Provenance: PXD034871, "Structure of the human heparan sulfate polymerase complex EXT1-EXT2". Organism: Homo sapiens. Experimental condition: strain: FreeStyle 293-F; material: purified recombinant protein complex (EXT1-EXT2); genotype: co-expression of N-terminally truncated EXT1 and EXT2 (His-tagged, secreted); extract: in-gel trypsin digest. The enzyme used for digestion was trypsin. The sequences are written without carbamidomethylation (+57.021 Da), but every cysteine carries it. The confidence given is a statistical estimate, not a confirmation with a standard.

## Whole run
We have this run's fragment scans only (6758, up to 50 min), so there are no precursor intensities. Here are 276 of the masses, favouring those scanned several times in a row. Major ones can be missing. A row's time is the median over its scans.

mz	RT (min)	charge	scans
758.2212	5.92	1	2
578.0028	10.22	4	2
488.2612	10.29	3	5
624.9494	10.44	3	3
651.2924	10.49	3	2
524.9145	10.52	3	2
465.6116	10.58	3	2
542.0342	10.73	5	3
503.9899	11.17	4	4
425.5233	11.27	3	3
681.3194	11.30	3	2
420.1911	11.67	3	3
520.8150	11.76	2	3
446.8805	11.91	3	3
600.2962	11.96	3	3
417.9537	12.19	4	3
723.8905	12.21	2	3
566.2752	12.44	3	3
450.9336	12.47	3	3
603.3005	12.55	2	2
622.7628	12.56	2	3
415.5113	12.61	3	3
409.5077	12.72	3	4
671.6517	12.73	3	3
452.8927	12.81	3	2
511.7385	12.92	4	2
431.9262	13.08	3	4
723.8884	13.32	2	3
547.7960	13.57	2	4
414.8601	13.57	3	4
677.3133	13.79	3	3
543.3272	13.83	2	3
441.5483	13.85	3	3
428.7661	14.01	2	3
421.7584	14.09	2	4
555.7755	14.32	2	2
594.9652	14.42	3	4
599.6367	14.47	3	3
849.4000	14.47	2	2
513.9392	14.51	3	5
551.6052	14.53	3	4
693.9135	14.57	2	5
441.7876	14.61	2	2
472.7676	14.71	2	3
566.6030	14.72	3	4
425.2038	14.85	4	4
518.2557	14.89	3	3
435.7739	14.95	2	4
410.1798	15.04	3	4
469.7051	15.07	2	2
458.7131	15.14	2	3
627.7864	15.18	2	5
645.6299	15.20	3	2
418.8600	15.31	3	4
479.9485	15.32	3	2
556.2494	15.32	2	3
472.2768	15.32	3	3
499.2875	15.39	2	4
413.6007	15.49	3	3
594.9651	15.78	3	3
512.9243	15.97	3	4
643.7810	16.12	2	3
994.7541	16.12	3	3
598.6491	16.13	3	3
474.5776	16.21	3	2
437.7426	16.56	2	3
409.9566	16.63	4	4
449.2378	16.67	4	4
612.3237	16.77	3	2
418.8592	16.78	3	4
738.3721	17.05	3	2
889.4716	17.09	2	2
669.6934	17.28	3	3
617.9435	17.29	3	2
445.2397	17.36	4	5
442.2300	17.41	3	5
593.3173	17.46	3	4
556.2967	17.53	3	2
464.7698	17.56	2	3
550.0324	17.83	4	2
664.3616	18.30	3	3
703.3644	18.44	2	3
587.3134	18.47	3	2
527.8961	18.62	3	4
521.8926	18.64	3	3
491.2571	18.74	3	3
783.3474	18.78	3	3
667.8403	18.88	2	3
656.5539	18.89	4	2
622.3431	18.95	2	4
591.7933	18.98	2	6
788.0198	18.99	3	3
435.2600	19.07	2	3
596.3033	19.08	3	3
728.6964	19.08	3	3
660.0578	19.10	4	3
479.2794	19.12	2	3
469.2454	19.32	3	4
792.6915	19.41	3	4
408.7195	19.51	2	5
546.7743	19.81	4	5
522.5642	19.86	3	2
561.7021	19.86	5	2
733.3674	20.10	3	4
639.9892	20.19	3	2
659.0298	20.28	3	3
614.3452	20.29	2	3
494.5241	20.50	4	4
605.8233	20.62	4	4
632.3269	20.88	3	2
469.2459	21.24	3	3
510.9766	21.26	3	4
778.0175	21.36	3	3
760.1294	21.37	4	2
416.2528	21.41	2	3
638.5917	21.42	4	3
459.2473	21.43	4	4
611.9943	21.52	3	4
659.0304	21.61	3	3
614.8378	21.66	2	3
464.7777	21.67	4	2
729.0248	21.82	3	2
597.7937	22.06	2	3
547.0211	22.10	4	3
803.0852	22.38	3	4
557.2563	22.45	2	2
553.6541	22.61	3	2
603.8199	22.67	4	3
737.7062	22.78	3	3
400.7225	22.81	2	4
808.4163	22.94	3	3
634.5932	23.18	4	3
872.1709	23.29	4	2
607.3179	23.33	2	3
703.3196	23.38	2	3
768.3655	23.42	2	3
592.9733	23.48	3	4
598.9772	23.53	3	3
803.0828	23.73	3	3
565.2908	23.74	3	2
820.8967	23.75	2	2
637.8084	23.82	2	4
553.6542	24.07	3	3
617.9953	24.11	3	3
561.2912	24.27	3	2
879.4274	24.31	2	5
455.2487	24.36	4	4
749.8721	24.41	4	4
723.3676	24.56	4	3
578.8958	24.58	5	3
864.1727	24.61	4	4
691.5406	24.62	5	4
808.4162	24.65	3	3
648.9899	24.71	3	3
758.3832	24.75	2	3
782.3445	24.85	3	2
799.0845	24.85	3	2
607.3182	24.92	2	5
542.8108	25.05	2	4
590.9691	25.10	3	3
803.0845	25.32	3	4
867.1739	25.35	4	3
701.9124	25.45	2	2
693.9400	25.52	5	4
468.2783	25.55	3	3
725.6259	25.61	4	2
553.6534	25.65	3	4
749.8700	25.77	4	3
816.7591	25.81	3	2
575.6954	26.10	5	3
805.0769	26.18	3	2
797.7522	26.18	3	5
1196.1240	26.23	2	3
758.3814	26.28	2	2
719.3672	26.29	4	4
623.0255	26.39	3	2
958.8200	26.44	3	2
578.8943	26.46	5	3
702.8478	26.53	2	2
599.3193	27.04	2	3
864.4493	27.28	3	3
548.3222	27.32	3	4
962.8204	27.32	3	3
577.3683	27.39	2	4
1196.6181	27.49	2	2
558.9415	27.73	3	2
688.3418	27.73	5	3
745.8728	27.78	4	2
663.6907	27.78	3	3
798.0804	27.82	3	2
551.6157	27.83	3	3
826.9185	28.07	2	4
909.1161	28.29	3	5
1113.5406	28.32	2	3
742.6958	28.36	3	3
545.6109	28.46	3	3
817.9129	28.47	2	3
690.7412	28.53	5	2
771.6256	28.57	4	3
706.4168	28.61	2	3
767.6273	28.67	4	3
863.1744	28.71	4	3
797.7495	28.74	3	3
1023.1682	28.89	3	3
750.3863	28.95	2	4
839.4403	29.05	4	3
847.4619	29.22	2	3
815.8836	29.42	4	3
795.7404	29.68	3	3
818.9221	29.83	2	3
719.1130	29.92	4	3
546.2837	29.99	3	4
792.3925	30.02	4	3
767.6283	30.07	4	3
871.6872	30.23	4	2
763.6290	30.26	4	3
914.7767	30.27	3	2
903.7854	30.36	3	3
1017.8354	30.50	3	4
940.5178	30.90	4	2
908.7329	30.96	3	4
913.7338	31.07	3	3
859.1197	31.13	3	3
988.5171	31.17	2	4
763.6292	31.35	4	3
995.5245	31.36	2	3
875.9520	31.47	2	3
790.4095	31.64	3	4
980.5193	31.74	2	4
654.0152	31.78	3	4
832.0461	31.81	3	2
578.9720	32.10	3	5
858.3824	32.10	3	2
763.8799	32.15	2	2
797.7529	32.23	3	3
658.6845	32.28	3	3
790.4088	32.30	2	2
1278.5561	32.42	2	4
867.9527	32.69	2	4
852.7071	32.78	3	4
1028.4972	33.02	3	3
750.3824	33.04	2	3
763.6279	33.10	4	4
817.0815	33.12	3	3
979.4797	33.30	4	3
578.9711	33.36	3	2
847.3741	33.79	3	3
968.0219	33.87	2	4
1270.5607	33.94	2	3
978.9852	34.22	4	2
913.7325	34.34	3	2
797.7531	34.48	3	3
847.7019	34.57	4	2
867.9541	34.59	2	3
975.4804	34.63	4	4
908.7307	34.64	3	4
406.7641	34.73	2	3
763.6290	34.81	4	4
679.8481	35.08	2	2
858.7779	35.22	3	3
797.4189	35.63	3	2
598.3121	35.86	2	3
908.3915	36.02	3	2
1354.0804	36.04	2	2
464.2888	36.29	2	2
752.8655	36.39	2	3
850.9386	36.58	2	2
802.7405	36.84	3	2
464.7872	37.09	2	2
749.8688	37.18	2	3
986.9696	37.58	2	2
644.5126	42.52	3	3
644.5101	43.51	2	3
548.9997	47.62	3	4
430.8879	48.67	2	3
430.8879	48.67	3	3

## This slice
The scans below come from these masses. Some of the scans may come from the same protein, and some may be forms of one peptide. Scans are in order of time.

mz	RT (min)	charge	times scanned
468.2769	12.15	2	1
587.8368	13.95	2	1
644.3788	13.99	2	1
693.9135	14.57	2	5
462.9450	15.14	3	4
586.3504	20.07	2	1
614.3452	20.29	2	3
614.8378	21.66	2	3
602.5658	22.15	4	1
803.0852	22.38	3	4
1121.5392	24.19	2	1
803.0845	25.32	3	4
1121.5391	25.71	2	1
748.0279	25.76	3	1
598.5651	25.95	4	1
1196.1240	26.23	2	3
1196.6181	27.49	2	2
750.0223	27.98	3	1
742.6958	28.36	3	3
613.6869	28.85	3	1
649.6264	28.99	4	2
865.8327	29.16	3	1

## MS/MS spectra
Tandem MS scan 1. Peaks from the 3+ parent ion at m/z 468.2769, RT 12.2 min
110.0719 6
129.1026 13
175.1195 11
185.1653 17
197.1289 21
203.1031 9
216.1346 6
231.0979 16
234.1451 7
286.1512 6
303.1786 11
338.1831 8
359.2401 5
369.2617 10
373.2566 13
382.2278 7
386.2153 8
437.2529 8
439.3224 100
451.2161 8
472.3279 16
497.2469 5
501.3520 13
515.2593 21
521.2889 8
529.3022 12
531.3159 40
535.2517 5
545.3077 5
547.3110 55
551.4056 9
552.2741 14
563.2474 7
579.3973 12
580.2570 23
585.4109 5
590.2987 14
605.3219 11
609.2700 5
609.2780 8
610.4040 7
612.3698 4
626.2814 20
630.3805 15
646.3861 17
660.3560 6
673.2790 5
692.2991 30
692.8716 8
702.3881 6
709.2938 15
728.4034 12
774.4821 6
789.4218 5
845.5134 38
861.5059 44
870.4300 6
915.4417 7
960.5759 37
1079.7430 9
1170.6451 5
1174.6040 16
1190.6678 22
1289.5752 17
Ranking:
  VITEVSKVP(ox)SLSK (70%)
Protein: Exostosin-2 (EXT2, Q93063), if the peptide is right
Fragment matches: 547.3110 = y5, 861.5059 = y8, 960.5759 = y9, 1190.6678 = y11, 646.3861 = y6, 185.1653 = a2, 129.1026 = y1-H2O, 529.3022 = y5-H2O, 234.1451 = y2, 216.1346 = y2-H2O, 774.4821 = y7, 545.3077 = y10²⁺

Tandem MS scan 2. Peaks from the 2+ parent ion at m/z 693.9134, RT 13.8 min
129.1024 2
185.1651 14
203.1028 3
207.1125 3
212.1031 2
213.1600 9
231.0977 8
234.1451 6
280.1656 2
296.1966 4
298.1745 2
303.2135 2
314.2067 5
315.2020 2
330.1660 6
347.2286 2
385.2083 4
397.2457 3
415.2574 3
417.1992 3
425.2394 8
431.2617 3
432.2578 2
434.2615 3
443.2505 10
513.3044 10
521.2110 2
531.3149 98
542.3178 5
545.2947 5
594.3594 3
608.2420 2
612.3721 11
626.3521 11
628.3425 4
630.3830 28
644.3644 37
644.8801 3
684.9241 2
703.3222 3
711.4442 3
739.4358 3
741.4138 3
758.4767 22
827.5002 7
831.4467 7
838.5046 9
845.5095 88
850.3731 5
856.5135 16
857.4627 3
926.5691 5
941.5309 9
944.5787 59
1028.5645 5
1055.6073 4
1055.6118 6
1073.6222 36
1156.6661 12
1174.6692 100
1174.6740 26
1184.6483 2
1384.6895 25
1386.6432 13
Ranking:
  VITEVSKVPSLSK (99%)
Protein: Exostosin-2 (EXT2, Q93063)
Fragment matches: 1174.6692 = y11, 531.3149 = y5, 845.5095 = y8, 944.5787 = y9, 1073.6222 = y10, 630.3830 = y6, 758.4767 = y7, 856.5135 = b8, 185.1651 = a2, 1156.6661 = y11-H2O, 612.3721 = y6-H2O, 513.3044 = y5-H2O, 443.2505 = b4, 838.5046 = b8-H2O, 213.1600 = b2, 231.0977 = TE internal, 425.2394 = b4-H2O, 827.5002 = y8-H2O, 330.1660 = TEV internal, 234.1451 = y2, 542.3178 = b5, 314.2067 = b3, 926.5691 = y9-H2O, 1055.6073 = y10-H2O, 296.1966 = b3-H2O, 385.2083 = PSLS internal, 417.1992 = TEVS internal, 434.2615 = y4, 739.4358 = b7-H2O, 415.2574 = a4, 397.2457 = VPSL internal, 203.1028 = TE-CO internal, 347.2286 = y3, 129.1024 = y1-H2O, 315.2020 = VSK internal, 280.1656 = PSL-H2O internal, 298.1745 = PSL internal

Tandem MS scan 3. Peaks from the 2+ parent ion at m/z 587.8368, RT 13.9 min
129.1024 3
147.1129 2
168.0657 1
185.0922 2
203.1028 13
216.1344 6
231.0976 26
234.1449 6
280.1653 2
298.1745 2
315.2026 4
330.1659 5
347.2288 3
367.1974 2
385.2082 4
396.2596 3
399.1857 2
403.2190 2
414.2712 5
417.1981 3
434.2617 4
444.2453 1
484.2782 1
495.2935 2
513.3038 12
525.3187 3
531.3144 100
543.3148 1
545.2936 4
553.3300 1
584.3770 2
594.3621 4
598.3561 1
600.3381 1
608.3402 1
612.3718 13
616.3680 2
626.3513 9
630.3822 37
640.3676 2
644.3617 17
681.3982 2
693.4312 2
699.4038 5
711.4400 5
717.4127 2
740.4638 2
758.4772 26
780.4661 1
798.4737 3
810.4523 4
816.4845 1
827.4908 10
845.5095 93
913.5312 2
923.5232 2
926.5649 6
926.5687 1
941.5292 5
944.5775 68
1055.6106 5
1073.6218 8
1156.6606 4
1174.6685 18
Relative to scan 2, the neutral mass is about 212.15 Da lighter. The peaks in common include that scan's y3, y4, y5, y6, y7, y8, y9 and y10. Shifted by that mass: scan 2's b4 to 231.0976 (b2 here), b5 to 330.1659 (b3 here), b8 to 644.3617 (b6 here).
Ranking:
  TEVSKVPSLSK (99%)
Protein: Exostosin-2 (EXT2, Q93063)
Fragment matches: 531.3144 = y5, 845.5095 = y8, 944.5775 = y9, 630.3822 = y6, 758.4772 = y7, 231.0976 = b2, 1174.6685 = prec, 644.3617 = b6, 612.3718 = y6-H2O, 203.1028 = a2, 513.3038 = y5-H2O, 827.4908 = y8-H2O, 626.3513 = b6-H2O, 1073.6218 = y10, 234.1449 = y2, 216.1344 = y2-H2O, 941.5292 = b9, 414.2712 = VSKV internal, 330.1659 = b3, 1055.6106 = y10-H2O, 385.2082 = PSLS internal, 545.2936 = b5, 434.2617 = y4, 315.2026 = VSK internal, 129.1024 = y1-H2O, 347.2288 = y3, 417.1981 = b4, 298.1745 = PSL internal, 740.4638 = y7-H2O, 913.5312 = a9, 280.1653 = PSL-H2O internal, 185.0922 = PS internal, 616.3680 = a6, 147.1129 = y1, 923.5232 = b9-H2O, 399.1857 = b4-H2O, 926.5687 = y9-H2O, 444.2453 = EVSK internal

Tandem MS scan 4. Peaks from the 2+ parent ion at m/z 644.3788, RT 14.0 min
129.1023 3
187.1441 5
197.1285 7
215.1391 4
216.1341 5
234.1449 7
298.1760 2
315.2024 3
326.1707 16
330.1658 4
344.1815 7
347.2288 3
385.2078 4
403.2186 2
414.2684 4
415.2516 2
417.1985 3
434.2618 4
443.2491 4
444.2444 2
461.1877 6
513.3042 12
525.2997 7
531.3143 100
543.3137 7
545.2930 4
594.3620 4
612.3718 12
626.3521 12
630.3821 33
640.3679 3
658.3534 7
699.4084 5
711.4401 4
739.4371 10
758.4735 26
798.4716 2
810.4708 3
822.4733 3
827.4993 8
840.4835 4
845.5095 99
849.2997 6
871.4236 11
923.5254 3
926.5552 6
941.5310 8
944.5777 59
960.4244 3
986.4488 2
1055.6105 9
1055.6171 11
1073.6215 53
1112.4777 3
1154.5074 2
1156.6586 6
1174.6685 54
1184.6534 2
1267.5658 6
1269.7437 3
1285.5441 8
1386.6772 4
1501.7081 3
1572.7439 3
Compared with scan 2, the neutral mass is about 99.07 Da lighter. The peaks in common include scan 2's y4, y5, y6, y7, y8, y9, y10 and y11. Moved by the same mass: scan 2's b3 to 215.1391 (b2 here), b4 to 344.1815 (b3 here), b5 to 443.2491 (b4 here).
Ranking:
  ITEVSKVPSLSK (99%)
Protein: Exostosin-2 (EXT2, Q93063)
Fragment matches: 531.3143 = y5, 845.5095 = y8, 944.5777 = y9, 1174.6685 = y11, 1073.6215 = y10, 630.3821 = y6, 758.4735 = y7, 326.1707 = b3-H2O, 612.3718 = y6-H2O, 513.3042 = y5-H2O, 739.4371 = b7-H2O, 1055.6105 = y10-H2O, 827.4993 = y8-H2O, 941.5310 = b9, 197.1285 = b2-H2O, 344.1815 = b3, 234.1449 = y2, 1156.6586 = y11-H2O, 216.1341 = y2-H2O, 187.1441 = a2, 215.1391 = b2, 330.1658 = TEV internal, 414.2684 = VSKV internal, 443.2491 = b4, 434.2618 = y4, 385.2078 = PSLS internal, 347.2288 = y3, 640.3679 = b6-H2O, 315.2024 = VSK internal, 417.1985 = TEVS internal, 129.1023 = y1-H2O, 923.5254 = b9-H2O, 298.1760 = PSL internal, 444.2444 = EVSK internal

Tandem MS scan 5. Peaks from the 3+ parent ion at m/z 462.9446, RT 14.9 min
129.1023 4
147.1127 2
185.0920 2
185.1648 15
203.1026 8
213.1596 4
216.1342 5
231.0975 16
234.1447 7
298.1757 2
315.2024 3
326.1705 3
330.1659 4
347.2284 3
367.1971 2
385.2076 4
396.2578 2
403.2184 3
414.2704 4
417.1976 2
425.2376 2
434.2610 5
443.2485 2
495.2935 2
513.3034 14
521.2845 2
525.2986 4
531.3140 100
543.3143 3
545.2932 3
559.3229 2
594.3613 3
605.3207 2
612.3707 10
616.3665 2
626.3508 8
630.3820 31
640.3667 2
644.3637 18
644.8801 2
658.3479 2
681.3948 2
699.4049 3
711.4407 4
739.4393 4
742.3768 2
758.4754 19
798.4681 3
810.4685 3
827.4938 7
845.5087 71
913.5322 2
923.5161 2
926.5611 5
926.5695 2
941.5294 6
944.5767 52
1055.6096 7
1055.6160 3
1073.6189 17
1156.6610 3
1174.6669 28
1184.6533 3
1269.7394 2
Same neutral mass as scan 2, in a different charge state. Shared peaks include that scan's y4, y5, y6, y7, y8, y9, y10 and y11.
Ranking:
  VITEVSKVPSLSK (99%)
Protein: Exostosin-2 (EXT2, Q93063)
Fragment matches: 531.3140 = y5, 845.5087 = y8, 944.5767 = y9, 630.3820 = y6, 1174.6669 = y11, 758.4754 = y7, 1073.6189 = y10, 231.0975 = TE internal, 185.1648 = a2, 513.3034 = y5-H2O, 612.3707 = y6-H2O, 203.1026 = TE-CO internal, 1055.6096 = y10-H2O, 234.1447 = y2, 827.4938 = y8-H2O, 434.2610 = y4, 216.1342 = y2-H2O, 330.1659 = TEV internal, 385.2076 = PSLS internal, 739.4393 = b7-H2O, 414.2704 = VSKV internal, 213.1596 = b2, 129.1023 = y1-H2O, 1156.6610 = y11-H2O, 315.2024 = VSK internal, 347.2284 = y3, 417.1976 = TEVS internal, 443.2485 = b4, 298.1757 = PSL internal, 1269.7394 = y12-H2O, 185.0920 = PS internal, 425.2376 = b4-H2O, 926.5695 = y9-H2O, 147.1127 = y1

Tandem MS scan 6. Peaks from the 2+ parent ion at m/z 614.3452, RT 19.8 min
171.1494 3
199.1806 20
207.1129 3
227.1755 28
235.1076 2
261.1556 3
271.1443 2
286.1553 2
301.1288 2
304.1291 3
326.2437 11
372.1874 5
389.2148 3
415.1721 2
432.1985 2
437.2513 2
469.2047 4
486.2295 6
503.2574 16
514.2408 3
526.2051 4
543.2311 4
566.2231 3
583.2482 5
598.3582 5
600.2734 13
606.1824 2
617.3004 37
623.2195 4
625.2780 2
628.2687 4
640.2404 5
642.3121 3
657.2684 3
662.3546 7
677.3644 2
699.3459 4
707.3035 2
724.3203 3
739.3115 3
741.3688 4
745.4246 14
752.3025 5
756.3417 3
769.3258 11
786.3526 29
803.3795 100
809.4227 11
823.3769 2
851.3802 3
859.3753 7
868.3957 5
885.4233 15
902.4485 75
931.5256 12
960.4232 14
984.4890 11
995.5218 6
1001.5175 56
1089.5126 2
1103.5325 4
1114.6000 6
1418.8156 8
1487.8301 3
Ranking:
  LLVVWNNQNK (99%)
Protein: Exostosin-2 (EXT2, Q93063)
Fragment matches: 803.3795 = y6, 902.4485 = y7, 1001.5175 = y8, 617.3004 = y5, 786.3526 = y6-NH3, 227.1755 = b2, 199.1806 = a2, 503.2574 = y4, 885.4233 = y7-NH3, 600.2734 = y5-NH3, 984.4890 = y8-NH3, 326.2437 = b3, 486.2295 = y4-NH3, 1114.6000 = y9, 372.1874 = y3-NH3, 543.2311 = WNNQ internal, 261.1556 = y2, 389.2148 = y3, 514.2408 = VWNN internal, 301.1288 = WN internal, 415.1721 = WNN internal, 286.1553 = VW internal

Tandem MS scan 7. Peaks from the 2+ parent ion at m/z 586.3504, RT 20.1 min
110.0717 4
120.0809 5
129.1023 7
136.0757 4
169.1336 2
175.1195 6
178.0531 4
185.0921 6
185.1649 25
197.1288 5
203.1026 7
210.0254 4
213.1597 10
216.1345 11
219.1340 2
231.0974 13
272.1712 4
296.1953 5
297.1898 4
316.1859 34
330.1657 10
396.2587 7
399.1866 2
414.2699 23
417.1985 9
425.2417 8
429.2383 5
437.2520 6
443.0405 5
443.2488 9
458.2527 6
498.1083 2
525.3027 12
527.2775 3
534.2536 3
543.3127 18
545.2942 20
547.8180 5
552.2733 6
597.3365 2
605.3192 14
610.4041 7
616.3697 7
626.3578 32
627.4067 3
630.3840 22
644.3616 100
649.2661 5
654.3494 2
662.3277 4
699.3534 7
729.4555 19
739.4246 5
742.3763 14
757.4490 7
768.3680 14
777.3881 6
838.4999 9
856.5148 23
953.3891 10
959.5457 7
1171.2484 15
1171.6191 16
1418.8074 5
Relative to scan 5, this peptide measures about 215.13 Da lighter. The peaks in common include that scan's b2 and b4. Moved by the same mass: that scan's y4 to 219.1340 (y2 here), y5 to 316.1859 (y3 here), y8 to 630.3840 (y6 here), y9 to 729.4555 (y7 here), y11 to 959.5457 (y9 here).
Ranking:
  VITEVSKVPSL (99%)
Protein: Exostosin-2 (EXT2, Q93063)
Fragment matches: 316.1859 = y3, 185.1649 = a2, 856.5148 = b8, 414.2699 = VSKV internal, 630.3840 = y6, 729.4555 = y7, 213.1597 = b2, 330.1657 = TEV internal, 443.2488 = b4, 417.1985 = TEVS internal, 838.4999 = b8-H2O, 425.2417 = b4-H2O, 959.5457 = y9, 757.4490 = b7, 296.1953 = b3-H2O, 739.4246 = b7-H2O, 219.1340 = y2

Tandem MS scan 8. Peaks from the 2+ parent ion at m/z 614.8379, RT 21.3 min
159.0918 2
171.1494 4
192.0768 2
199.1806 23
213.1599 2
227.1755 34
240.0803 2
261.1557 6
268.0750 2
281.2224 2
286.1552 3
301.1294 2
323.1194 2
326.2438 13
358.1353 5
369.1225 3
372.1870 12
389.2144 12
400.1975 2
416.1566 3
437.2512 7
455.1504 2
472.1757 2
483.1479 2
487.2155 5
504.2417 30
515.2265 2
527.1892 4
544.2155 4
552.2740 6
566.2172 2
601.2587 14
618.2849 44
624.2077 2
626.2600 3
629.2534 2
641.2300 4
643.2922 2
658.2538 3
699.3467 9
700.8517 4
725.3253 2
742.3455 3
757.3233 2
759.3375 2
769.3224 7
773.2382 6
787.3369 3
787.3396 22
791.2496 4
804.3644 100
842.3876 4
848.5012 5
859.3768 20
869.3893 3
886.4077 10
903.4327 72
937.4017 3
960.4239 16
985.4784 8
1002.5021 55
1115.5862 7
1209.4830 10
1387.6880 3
Compared with scan 6, this peptide measures about 0.99 Da heavier. Recurring here: that scan's b2, b3, y2 and y3. Shifted by that mass: that scan's y4 to 504.2417, y5 to 618.2849, y6 to 804.3644, y7 to 903.4327, y8 to 1002.5021.
Ranking:
  LLVVWNN(deam)QNK (98%)
Protein: Exostosin-2 (EXT2, Q93063)
Fragment matches: 804.3644 = y6, 903.4327 = y7, 1002.5021 = y8, 618.2849 = y5, 227.1755 = b2, 504.2417 = y4, 199.1806 = a2, 601.2587 = y5-NH3, 326.2438 = b3, 389.2144 = y3, 372.1870 = y3-NH3, 886.4077 = y7-NH3, 985.4784 = y8-NH3, 1115.5862 = y9, 261.1557 = y2, 487.2155 = y4-NH3, 358.1353 = NN(deam)Q internal, 544.2155 = WNN(deam)Q internal, 787.3369 = y6-NH3, 416.1566 = WNN(deam) internal, 286.1552 = VW internal, 472.1757 = NN(deam)QN internal, 301.1294 = y5-NH3²⁺, 213.1599 = LV internal, 159.0918 = Imm-W, 515.2265 = VWNN(deam) internal, 400.1975 = VWN internal

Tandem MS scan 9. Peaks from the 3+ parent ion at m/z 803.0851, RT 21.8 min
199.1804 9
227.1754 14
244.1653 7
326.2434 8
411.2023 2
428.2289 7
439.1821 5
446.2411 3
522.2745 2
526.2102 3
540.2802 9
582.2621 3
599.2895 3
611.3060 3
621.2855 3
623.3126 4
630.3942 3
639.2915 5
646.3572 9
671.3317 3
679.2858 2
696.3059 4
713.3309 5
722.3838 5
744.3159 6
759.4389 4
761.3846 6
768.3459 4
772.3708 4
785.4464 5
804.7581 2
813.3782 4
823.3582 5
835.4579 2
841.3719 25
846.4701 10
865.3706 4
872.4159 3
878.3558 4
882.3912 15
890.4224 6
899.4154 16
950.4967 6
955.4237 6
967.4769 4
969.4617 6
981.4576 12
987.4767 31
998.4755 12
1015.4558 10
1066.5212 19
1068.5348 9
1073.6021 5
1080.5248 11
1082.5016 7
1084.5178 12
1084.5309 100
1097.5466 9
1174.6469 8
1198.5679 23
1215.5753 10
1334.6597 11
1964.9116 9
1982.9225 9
Relative to scan 6, the neutral mass is about 1179.56 Da heavier. Shared peaks include that scan's b2 and b3. Shifted by that mass: that scan's y6 to 1982.9225 (y16 here).
Ranking:
  LLVVWNNQNKNPPEDSLW(ox)PK (75%)
Protein: Exostosin-2 (EXT2, Q93063), if the peptide is right
Fragment matches: 1084.5309 = y9, 987.4767 = y8, 1198.5679 = y10, 1066.5212 = y9-H2O, 227.1754 = b2, 199.1804 = a2, 646.3572 = y5, 1964.9116 = y16-H2O, 1982.9225 = y16, 326.2434 = b3, 244.1653 = y2, 428.2289 = y3-H2O, 744.3159 = PEDSLW(ox) internal, 890.4224 = y7, 950.4967 = b8-NH3, 761.3846 = y6, 969.4617 = y8-H2O, 439.1821 = PPED internal, 526.2102 = PPEDS internal, 872.4159 = y7-H2O, 446.2411 = y3

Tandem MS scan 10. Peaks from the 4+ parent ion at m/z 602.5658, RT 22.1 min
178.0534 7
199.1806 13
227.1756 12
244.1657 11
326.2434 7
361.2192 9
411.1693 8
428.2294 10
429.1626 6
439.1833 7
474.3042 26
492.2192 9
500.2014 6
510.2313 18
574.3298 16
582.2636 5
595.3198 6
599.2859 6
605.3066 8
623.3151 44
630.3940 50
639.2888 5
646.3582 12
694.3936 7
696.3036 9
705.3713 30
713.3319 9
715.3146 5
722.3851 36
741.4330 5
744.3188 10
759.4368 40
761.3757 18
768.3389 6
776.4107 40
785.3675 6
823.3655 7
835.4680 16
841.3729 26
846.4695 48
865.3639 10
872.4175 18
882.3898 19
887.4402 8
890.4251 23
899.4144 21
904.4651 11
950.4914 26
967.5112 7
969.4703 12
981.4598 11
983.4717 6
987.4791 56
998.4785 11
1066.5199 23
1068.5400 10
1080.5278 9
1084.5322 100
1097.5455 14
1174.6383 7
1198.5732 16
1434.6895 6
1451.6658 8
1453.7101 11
Ranking:
  LLVVWNNQNKNPPEDSLW(ox)PK (40%)
Protein: Exostosin-2 (EXT2, Q93063), if the peptide is right
Fragment matches: 1084.5322 = y9, 987.4791 = y8, 1066.5199 = y9-H2O, 890.4251 = y7, 761.3757 = y6, 872.4175 = y7-H2O, 1198.5732 = y10, 199.1806 = a2, 646.3582 = y5, 969.4703 = y8-H2O, 227.1756 = b2, 244.1657 = y2, 744.3188 = PEDSLW(ox) internal, 428.2294 = y3-H2O, 326.2434 = b3, 439.1833 = PPED internal, 429.1626 = PEDS internal

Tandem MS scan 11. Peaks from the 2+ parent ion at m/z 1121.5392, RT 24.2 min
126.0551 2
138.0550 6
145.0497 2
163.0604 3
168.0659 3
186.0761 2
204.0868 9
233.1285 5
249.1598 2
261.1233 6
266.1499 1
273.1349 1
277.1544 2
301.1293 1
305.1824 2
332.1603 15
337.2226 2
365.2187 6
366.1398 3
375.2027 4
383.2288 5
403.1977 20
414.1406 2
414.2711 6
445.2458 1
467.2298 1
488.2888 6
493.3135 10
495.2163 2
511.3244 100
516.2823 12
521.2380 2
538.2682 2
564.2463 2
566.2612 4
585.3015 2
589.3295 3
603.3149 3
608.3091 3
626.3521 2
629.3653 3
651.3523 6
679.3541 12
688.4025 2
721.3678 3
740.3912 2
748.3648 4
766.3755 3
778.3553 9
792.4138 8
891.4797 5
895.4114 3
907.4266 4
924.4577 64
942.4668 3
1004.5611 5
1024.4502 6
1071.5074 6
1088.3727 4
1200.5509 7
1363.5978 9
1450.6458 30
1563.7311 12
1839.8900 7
Ranking:
  IYPYAAISYEEW(ox)NDPPAVK (90%)
Protein: Exostosin-2 (EXT2, Q93063)
Fragment matches: 511.3244 = y5, 924.4577 = y8-H2O, 1450.6458 = y12, 403.1977 = PYAA internal, 332.1603 = PYA internal, 1563.7311 = y13, 516.2823 = PYAAI internal, 1363.5978 = y11, 1200.5509 = y10, 414.2711 = y4, 261.1233 = YP internal, 1071.5074 = y9, 365.2187 = PPAV internal, 233.1285 = YP-CO internal, 942.4668 = y8, 603.3149 = PYAAIS internal, 608.3091 = b5, 626.3521 = y6, 277.1544 = b2, 249.1598 = a2, 740.3912 = y7, 266.1499 = PPA internal

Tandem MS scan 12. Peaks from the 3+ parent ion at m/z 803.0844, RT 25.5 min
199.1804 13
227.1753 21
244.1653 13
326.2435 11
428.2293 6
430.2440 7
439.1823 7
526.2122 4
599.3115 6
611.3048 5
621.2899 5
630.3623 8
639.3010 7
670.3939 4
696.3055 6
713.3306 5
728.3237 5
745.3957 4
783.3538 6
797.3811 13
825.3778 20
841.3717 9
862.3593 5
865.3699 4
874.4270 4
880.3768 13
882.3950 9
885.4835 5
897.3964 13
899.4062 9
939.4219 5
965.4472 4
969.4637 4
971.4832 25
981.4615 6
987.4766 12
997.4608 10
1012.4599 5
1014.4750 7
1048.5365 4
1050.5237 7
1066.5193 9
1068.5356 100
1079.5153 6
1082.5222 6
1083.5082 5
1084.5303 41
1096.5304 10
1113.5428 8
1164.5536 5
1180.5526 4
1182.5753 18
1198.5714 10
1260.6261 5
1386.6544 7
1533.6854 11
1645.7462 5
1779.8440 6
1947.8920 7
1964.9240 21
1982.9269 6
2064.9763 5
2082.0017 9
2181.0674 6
Ranking:
  LLVVW(ox)NNQNKNPPEDSLWPK (45%)
  LLVVWNNQNKNPP(ox)EDSLWPK (10%)
  LLVVWNNQNKNP(ox)PEDSLWPK (10%)
Protein: Exostosin-2 (EXT2, Q93063), if the peptide is right
Fragment matches for the leading candidate: 1068.5356 = y9, 971.4832 = y8, 1964.9240 = y16-H2O, 227.1753 = b2, 1182.5753 = y10, 244.1653 = y2, 199.1804 = a2, 326.2435 = b3, 2082.0017 = y17, 630.3623 = y5, 1050.5237 = y9-H2O, 439.1823 = PPED internal, 639.3010 = PPEDSL internal, 430.2440 = y3, 1982.9269 = y16, 1082.5222 = y18-NH3²⁺, 2181.0674 = y18, 728.3237 = PEDSLW internal, 2064.9763 = y17-NH3, 526.2122 = PPEDS internal, 874.4270 = y7

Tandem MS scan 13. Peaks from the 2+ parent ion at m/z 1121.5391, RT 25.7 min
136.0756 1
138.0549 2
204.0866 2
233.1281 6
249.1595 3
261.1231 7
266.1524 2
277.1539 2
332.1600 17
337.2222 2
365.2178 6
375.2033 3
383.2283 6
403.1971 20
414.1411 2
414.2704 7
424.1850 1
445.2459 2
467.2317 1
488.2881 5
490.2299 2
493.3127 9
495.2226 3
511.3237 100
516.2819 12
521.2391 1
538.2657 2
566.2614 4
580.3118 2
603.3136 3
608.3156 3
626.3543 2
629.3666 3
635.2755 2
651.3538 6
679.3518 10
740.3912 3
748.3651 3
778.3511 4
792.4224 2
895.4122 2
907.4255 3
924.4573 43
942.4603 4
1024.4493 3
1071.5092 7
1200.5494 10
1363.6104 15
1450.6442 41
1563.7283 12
Same precursor as scan 11, but 2 min later. Shared peaks include scan 11's y6, y7, y8, y9, y10, y11, y12 and y13.
Ranking:
  IYPYAAISYEEW(ox)NDPPAVK (90%)
Protein: Exostosin-2 (EXT2, Q93063)
Fragment matches: 511.3237 = y5, 924.4573 = y8-H2O, 1450.6442 = y12, 403.1971 = PYAA internal, 332.1600 = PYA internal, 1363.6104 = y11, 1563.7283 = y13, 516.2819 = PYAAI internal, 1200.5494 = y10, 1071.5092 = y9, 414.2704 = y4, 261.1231 = YP internal, 365.2178 = PPAV internal, 233.1281 = YP-CO internal, 942.4603 = y8, 495.2226 = YPYA internal, 603.3136 = PYAAIS internal, 740.3912 = y7, 249.1595 = a2, 792.4224 = b7, 277.1539 = b2, 626.3543 = y6, 136.0756 = Imm-Y, 424.1850 = YPY internal

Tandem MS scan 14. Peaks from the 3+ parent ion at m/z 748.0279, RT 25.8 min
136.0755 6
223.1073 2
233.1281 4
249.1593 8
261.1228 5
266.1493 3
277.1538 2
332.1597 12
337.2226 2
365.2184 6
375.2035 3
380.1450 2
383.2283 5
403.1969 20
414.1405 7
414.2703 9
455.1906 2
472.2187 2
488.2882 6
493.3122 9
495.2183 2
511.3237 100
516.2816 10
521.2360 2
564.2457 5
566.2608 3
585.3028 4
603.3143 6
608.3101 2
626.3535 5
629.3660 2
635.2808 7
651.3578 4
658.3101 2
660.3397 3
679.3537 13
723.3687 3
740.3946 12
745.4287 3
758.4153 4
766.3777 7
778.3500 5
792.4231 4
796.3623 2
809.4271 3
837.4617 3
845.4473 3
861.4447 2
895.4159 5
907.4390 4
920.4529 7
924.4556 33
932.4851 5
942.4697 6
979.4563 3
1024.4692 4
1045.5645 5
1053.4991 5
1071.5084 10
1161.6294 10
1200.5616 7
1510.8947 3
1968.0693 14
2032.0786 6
The same neutral mass as scan 13, in a different charge state and at about the same time. Shared peaks include scan 13's b7, y4, y5, y6, y7, y8, y9 and y10.
Ranking:
  IYPYAAISYEEW(ox)NDPPAVK (90%)
Protein: Exostosin-2 (EXT2, Q93063)
Fragment matches: 511.3237 = y5, 924.4556 = y8-H2O, 403.1969 = PYAA internal, 679.3537 = b6, 740.3946 = y7, 332.1597 = PYA internal, 516.2816 = PYAAI internal, 1071.5084 = y9, 414.2703 = y4, 249.1593 = a2, 1200.5616 = y10, 136.0755 = Imm-Y, 603.3143 = PYAAIS internal, 942.4697 = y8, 365.2184 = PPAV internal, 1053.4991 = y9-H2O, 626.3535 = y6, 261.1228 = YP internal, 233.1281 = YP-CO internal, 792.4231 = b7, 723.3687 = y7-NH3, 266.1493 = PPA internal, 608.3101 = b5, 861.4447 = b8-H2O, 277.1538 = b2, 380.1450 = SYE internal

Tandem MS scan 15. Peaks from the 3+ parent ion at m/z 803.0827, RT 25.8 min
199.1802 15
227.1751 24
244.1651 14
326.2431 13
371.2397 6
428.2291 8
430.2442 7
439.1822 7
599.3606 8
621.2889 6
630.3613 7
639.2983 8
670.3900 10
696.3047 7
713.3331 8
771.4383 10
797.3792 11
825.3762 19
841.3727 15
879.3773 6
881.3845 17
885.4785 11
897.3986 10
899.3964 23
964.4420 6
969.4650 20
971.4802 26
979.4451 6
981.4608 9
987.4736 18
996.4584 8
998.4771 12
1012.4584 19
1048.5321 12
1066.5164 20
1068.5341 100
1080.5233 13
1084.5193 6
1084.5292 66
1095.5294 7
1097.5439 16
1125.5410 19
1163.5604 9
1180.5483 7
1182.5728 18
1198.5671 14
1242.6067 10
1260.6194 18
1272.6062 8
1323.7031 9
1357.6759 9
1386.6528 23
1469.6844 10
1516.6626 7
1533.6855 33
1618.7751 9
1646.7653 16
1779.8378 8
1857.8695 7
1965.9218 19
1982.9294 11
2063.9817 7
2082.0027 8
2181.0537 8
Ranking:
  LLVVWNNQNKNPP(ox)EDSLWPK (25%)
  LLVVWNNQNKNP(ox)PEDSLWPK (10%)
Protein: Exostosin-2 (EXT2, Q93063), if the peptide is right
Fragment matches for the leading candidate: 1084.5292 = y9, 227.1751 = b2, 1066.5164 = y9-H2O, 969.4650 = y8-H2O, 1965.9218 = y16-NH3, 987.4736 = y8, 199.1802 = a2, 244.1651 = y2, 1198.5671 = y10, 326.2431 = b3, 1982.9294 = y16, 1323.7031 = b11, 2181.0537 = y18, 2082.0027 = y17, 1779.8378 = y15-NH3, 430.2442 = y3, 630.3613 = y5, 2063.9817 = y17-H2O

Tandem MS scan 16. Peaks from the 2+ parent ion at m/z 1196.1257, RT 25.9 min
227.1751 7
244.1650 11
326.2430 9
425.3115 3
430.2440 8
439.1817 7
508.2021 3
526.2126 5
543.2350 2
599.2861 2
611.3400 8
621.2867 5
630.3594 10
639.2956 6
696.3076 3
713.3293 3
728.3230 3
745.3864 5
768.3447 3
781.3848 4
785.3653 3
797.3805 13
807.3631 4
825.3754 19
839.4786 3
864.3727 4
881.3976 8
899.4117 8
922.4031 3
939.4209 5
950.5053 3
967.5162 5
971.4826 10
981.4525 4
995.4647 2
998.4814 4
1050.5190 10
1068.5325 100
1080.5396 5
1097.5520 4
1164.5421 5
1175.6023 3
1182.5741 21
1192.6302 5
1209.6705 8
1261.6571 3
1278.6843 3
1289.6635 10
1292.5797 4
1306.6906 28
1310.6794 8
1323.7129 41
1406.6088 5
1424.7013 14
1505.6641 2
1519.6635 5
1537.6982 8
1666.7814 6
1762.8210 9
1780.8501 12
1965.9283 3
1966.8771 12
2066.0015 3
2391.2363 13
Compared with scan 6, the neutral mass is about 1163.56 Da heavier. Shared peaks include scan 6's b2 and b3. Shifted by that mass: that scan's y2 to 1424.7013 (y12 here), y5 to 1780.8501 (y15 here), y7 to 2066.0015 (y17 here).
Ranking:
  LLVVWNNQNKNPPEDSLWPK (99%)
Protein: Exostosin-2 (EXT2, Q93063)
Fragment matches: 1068.5325 = y9, 1323.7129 = b11, 1306.6906 = b11-NH3, 1182.5741 = y10, 1424.7013 = y12, 2391.2363 = prec, 1780.8501 = y15, 244.1650 = y2, 971.4826 = y8, 630.3594 = y5, 1050.5190 = y9-H2O, 326.2430 = b3, 430.2440 = y3, 1209.6705 = b10, 1310.6794 = y11, 439.1817 = PPED internal, 227.1751 = b2, 639.2956 = PPEDSL internal, 745.3864 = y6, 526.2126 = PPEDS internal, 425.3115 = b4, 2066.0015 = y17, 950.5053 = b8-NH3, 728.3230 = PEDSLW internal, 839.4786 = b7

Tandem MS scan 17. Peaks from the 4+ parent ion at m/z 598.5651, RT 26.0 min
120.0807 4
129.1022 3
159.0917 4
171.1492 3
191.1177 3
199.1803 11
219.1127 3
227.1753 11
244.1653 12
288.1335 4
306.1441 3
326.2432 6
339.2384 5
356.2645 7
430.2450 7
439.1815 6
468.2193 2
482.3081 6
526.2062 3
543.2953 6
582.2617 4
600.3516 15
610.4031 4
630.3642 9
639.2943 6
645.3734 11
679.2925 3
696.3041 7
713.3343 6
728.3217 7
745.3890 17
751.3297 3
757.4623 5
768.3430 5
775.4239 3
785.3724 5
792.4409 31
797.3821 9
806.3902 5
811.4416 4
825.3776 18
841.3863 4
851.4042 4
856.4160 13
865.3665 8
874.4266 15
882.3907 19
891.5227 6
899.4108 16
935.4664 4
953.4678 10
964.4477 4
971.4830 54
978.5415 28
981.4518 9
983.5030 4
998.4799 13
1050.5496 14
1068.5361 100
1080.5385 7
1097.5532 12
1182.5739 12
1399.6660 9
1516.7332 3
Same neutral mass as scan 16, at another charge and at about the same time. Recurring here: that scan's b3, y2, y3, y5, y6, y8, y9 and y10.
Ranking:
  LLVVWNNQNKNPPEDSLWPK (99%)
Protein: Exostosin-2 (EXT2, Q93063)
Fragment matches: 1068.5361 = y9, 971.4830 = y8, 745.3890 = y6, 874.4266 = y7, 856.4160 = y7-H2O, 1182.5739 = y10, 244.1653 = y2, 199.1803 = a2, 227.1753 = b2, 953.4678 = y8-H2O, 630.3642 = y5, 728.3217 = PEDSLW internal, 430.2450 = y3, 326.2432 = b3, 439.1815 = PPED internal, 639.2943 = PPEDSL internal, 159.0917 = Imm-W, 129.1022 = y1-H2O

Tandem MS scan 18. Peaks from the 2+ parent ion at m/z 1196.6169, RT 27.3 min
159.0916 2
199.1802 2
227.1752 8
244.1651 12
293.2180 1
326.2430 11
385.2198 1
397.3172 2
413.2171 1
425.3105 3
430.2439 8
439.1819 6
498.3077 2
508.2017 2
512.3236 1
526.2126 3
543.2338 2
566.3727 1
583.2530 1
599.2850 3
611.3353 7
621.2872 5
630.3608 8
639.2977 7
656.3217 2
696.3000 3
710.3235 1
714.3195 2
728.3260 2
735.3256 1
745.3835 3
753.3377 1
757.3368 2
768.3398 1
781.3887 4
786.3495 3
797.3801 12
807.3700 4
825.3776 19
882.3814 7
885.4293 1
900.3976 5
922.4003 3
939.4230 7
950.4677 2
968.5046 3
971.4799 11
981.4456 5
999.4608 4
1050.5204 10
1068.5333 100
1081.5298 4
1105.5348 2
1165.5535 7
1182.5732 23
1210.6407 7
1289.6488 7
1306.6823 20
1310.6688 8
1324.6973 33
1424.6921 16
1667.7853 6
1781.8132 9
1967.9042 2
Relative to scan 16, this peptide measures about 0.98 Da heavier. Shared peaks include that scan's y2, y3, y5, y6, y8, y9, y10 and y11. Moved by the same mass: that scan's b10 to 1210.6407, b11 to 1324.6973.
Ranking:
  LLVVWNN(deam)QNKNPPEDSLWPK (60%)
  LLVVWNNQ(deam)NKNPPEDSLWPK (25%)
  LLVVWN(deam)NQNKNPPEDSLWPK (5%)
Protein: Exostosin-2 (EXT2, Q93063)
Fragment matches for the leading candidate: 1068.5333 = y9, 1324.6973 = b11, 1182.5732 = y10, 1306.6823 = b11-H2O, 244.1651 = y2, 971.4799 = y8, 326.2430 = b3, 1050.5204 = y9-H2O, 1310.6688 = y11, 630.3608 = y5, 430.2439 = y3, 227.1752 = b2, 639.2977 = PPEDSL internal, 1165.5535 = y10-NH3, 1210.6407 = b10, 439.1819 = PPED internal, 1667.7853 = y14, 526.2126 = PPEDS internal, 425.3105 = b4, 968.5046 = b8, 745.3835 = y6, 728.3260 = PEDSLW internal, 397.3172 = a4, 1967.9042 = y16, 199.1802 = a2, 159.0916 = Imm-W, 498.3077 = LVVW internal, 413.2171 = y3-NH3, 385.2198 = VVW internal

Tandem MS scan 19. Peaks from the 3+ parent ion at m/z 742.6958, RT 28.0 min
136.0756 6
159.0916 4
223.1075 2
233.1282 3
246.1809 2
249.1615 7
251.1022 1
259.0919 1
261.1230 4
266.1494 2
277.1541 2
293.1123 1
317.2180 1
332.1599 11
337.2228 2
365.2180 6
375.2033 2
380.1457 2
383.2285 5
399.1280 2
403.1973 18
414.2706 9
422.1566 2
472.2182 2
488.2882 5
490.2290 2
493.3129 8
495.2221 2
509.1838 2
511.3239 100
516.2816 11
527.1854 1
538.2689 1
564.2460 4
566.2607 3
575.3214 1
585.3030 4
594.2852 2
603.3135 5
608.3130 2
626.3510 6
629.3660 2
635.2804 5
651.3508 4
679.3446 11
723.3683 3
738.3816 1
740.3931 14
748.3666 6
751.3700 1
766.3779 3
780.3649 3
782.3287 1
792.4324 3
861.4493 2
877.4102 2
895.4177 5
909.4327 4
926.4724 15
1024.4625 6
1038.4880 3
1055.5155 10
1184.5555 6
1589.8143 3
Compared with scan 14, the neutral mass is about 16.00 Da lighter. The peaks in common include scan 14's b2, b5, b6, b7, y4, y5, y6 and y7. Shifted by that mass: scan 14's y8 to 926.4724, y9 to 1055.5155, y10 to 1184.5555.
Ranking:
  IYPYAAISYEEWNDPPAVK (99%)
Protein: Exostosin-2 (EXT2, Q93063)
Fragment matches: 511.3239 = y5, 403.1973 = PYAA internal, 926.4724 = y8, 740.3931 = y7, 332.1599 = PYA internal, 516.2816 = PYAAI internal, 679.3446 = b6, 1055.5155 = y9, 414.2706 = y4, 249.1615 = a2, 1184.5555 = y10, 365.2180 = PPAV internal, 626.3510 = y6, 136.0756 = Imm-Y, 603.3135 = PYAAIS internal, 159.0916 = Imm-W, 261.1230 = YP internal, 651.3508 = a6, 233.1282 = YP-CO internal, 1038.4880 = y9-NH3, 792.4324 = b7, 723.3683 = y7-NH3, 277.1541 = b2, 266.1494 = PPA internal, 608.3130 = b5, 509.1838 = SYEE internal, 495.2221 = YPYA internal, 861.4493 = b8-H2O, 246.1809 = y2, 223.1075 = SY-CO internal, 422.1566 = YEE internal, 380.1457 = SYE internal, 293.1123 = YE internal, 317.2180 = y3, 251.1022 = SY internal, 259.0919 = EE internal

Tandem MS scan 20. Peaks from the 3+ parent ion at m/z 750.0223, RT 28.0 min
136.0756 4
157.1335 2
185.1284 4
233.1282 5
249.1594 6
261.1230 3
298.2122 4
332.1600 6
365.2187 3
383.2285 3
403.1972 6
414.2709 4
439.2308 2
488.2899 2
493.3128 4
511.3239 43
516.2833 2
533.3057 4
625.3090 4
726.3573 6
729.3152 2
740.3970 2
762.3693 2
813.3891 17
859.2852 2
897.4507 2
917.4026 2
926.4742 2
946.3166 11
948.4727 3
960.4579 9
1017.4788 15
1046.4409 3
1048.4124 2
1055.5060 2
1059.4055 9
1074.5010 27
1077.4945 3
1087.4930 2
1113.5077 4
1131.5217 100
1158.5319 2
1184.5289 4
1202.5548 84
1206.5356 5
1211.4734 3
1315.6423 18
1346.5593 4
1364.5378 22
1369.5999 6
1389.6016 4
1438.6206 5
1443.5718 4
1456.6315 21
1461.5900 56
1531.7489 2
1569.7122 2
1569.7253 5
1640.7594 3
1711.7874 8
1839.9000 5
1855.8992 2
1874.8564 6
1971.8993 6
Compared with scan 19, the neutral mass is about 21.98 Da heavier. Recurring here: that scan's y4, y5, y7 and y8. Shifted by that mass: scan 19's y9 to 1077.4945, y10 to 1206.5356.
Ranking:
  IYPYAAISYEEWNDPPAVK, carrying a sodium ion in place of a proton (+21.982 Da) at an undetermined site (90%)
Protein: Exostosin-2 (EXT2, Q93063)
Fragment matches: 511.3239 = y5, 1456.6315 = y12, 1711.7874 = y15, 1369.5999 = y11, 1874.8564 = y16, 1971.8993 = y17, 249.1594 = a2, 403.1972 = PYAA internal, 332.1600 = PYA internal, 1569.7253 = y13, 1438.6206 = y12-H2O, 1206.5356 = y10, 136.0756 = Imm-Y, 414.2709 = y4, 1640.7594 = y14, 1077.4945 = y9, 365.2187 = PPAV internal, 926.4742 = y8, 740.3970 = y7, 516.2833 = PYAAI internal

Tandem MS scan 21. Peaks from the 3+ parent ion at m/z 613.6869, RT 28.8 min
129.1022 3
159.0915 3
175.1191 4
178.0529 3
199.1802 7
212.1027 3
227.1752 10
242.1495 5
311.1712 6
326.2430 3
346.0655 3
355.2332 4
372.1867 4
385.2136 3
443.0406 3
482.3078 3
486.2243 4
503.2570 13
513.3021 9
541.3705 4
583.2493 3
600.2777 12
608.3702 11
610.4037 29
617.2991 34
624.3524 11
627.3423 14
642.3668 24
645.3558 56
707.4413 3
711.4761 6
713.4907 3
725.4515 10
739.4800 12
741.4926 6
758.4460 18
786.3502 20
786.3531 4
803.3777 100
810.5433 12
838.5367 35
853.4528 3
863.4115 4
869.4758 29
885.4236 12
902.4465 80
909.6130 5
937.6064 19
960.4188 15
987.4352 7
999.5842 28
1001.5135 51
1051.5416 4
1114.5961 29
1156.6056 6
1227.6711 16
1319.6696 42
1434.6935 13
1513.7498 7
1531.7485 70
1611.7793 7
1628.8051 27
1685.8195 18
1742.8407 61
Compared with scan 6, this peptide measures about 611.36 Da heavier. Shared peaks include scan 6's y4, y5, y6, y7, y8 and y9. Shifted by that mass: that scan's b2 to 838.5367 (b8 here), b3 to 937.6064 (b9 here).
Ranking:
  VPSLSKLLVVWNNQNK (90%)
Protein: Exostosin-2 (EXT2, Q93063)
Fragment matches: 803.3777 = y6, 902.4465 = y7, 1001.5135 = y8, 838.5367 = b8, 617.2991 = y5, 1114.5961 = y9, 937.6064 = b9, 1227.6711 = y10, 503.2570 = y4, 810.5433 = a8, 885.4236 = y7-NH3, 600.2777 = y5-NH3, 725.4515 = b7, 513.3021 = PSLSK internal, 909.6130 = a9, 372.1867 = y3-NH3, 486.2243 = y4-NH3, 786.3531 = y6-NH3, 129.1022 = y1-H2O, 159.0915 = Imm-W, 707.4413 = b7-H2O, 326.2430 = LLV internal

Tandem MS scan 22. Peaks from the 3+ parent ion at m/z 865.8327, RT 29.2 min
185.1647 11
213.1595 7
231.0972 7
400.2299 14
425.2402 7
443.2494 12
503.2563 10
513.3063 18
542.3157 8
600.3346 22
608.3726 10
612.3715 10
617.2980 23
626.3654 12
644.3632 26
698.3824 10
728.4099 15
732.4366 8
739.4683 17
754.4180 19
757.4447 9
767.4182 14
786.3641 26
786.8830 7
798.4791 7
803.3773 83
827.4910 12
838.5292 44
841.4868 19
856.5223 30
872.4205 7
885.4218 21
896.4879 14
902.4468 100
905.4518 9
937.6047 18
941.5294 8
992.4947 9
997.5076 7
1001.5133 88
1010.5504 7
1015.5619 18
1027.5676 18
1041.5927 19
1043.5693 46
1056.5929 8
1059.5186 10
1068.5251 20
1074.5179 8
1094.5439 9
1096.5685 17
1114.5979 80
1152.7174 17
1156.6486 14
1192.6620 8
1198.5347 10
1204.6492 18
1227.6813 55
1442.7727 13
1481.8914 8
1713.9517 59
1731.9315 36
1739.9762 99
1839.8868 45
Compared with scan 21, the neutral mass is about 756.44 Da heavier. Shared peaks include scan 21's y4, y5, y6, y7, y8, y9 and y10. Shifted by that mass: scan 21's b7 to 1481.8914 (b14 here).
Ranking:
  VITEVSKVPSLSKLLVVWNNQNK (99%)
Protein: Exostosin-2 (EXT2, Q93063)
Fragment matches: 902.4468 = y7, 1739.9762 = y15, 1001.5133 = y8, 803.3773 = y6, 1114.5979 = y9, 1227.6813 = y10, 617.2980 = y5, 885.4218 = y7-NH3, 443.2494 = b4, 185.1647 = a2, 503.2563 = y4, 757.4447 = b7, 542.3157 = b5, 732.4366 = b14-H2O²⁺, 1481.8914 = b14, 213.1595 = b2, 425.2402 = b4-H2O, 231.0972 = TE internal

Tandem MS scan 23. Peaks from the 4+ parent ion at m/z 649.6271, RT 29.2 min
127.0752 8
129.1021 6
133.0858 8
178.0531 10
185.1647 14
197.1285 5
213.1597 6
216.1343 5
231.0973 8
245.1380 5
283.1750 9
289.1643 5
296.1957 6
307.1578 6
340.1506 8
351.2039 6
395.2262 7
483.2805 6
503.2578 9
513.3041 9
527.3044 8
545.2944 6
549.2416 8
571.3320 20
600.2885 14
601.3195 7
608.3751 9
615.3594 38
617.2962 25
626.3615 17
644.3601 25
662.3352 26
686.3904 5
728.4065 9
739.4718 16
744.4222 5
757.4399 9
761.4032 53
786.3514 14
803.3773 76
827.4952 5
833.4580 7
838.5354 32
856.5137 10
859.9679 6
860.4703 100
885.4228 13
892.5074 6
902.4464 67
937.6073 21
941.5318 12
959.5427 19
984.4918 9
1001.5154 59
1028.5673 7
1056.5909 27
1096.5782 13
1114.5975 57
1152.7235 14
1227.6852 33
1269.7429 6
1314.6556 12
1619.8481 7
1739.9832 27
Same neutral mass as scan 22, at another charge and at about the same time. Shared peaks include scan 22's y4, y5, y6, y7, y8, y9, y10 and y15.
Ranking:
  VITEVSKVPSLSKLLVVWNNQNK (90%)
Protein: Exostosin-2 (EXT2, Q93063)
Fragment matches: 803.3773 = y6, 902.4464 = y7, 1001.5154 = y8, 1114.5975 = y9, 1227.6852 = y10, 1739.9832 = y15, 617.2962 = y5, 185.1647 = a2, 786.3514 = y6-NH3, 885.4228 = y7-NH3, 856.5137 = b8, 757.4399 = b7, 503.2578 = y4, 513.3041 = PSLSK internal, 984.4918 = y8-NH3, 231.0973 = TE internal, 213.1597 = b2, 296.1957 = b3-H2O, 129.1021 = y1-H2O, 216.1343 = SK internal, 197.1285 = VP internal

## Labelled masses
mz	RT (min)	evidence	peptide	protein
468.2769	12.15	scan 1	VITEVSKVP(ox)SLSK (uncertain)	EXT2, if the peptide is right
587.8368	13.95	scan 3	TEVSKVPSLSK	EXT2
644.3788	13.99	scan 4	ITEVSKVPSLSK	EXT2
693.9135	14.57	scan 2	VITEVSKVPSLSK	EXT2
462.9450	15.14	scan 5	VITEVSKVPSLSK	EXT2
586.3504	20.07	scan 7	VITEVSKVPSL	EXT2
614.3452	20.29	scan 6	LLVVWNNQNK	EXT2
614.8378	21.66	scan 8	LLVVWNN(deam)QNK	EXT2
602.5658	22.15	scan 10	LLVVWNNQNKNPPEDSLW(ox)PK (only a guess)	EXT2, if the peptide is right
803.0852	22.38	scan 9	LLVVWNNQNKNPPEDSLW(ox)PK (uncertain)	EXT2, if the peptide is right
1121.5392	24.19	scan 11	IYPYAAISYEEW(ox)NDPPAVK	EXT2
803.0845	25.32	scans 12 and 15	LLVVW(ox)NNQNKNPPEDSLWPK (only a guess)	EXT2, if the peptide is right
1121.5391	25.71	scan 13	IYPYAAISYEEW(ox)NDPPAVK	EXT2
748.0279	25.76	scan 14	IYPYAAISYEEW(ox)NDPPAVK	EXT2
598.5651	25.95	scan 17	LLVVWNNQNKNPPEDSLWPK	EXT2
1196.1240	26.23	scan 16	LLVVWNNQNKNPPEDSLWPK	EXT2
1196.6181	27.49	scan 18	LLVVWNN(deam)QNKNPPEDSLWPK (site uncertain)	EXT2
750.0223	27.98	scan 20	IYPYAAISYEEWNDPPAVK and a sodium ion in place of a proton (+21.982 Da), position not fixed by the fragments	EXT2
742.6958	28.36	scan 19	IYPYAAISYEEWNDPPAVK	EXT2
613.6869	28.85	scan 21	VPSLSKLLVVWNNQNK	EXT2
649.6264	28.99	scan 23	VITEVSKVPSLSKLLVVWNNQNK	EXT2
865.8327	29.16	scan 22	VITEVSKVPSLSKLLVVWNNQNK	EXT2

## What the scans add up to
- Scans 2, 3, 4, 5, 6, 7, 8, 11, 13, 14, 16, 17, 18, 19, 20, 21, 22 and 23: 9 peptides of Exostosin-2 (EXT2, Q93063). These scans cover residues 418-436 and 472-504 of its 718 residues. Scans 1, 9, 10, 12 and 15 may belong here too.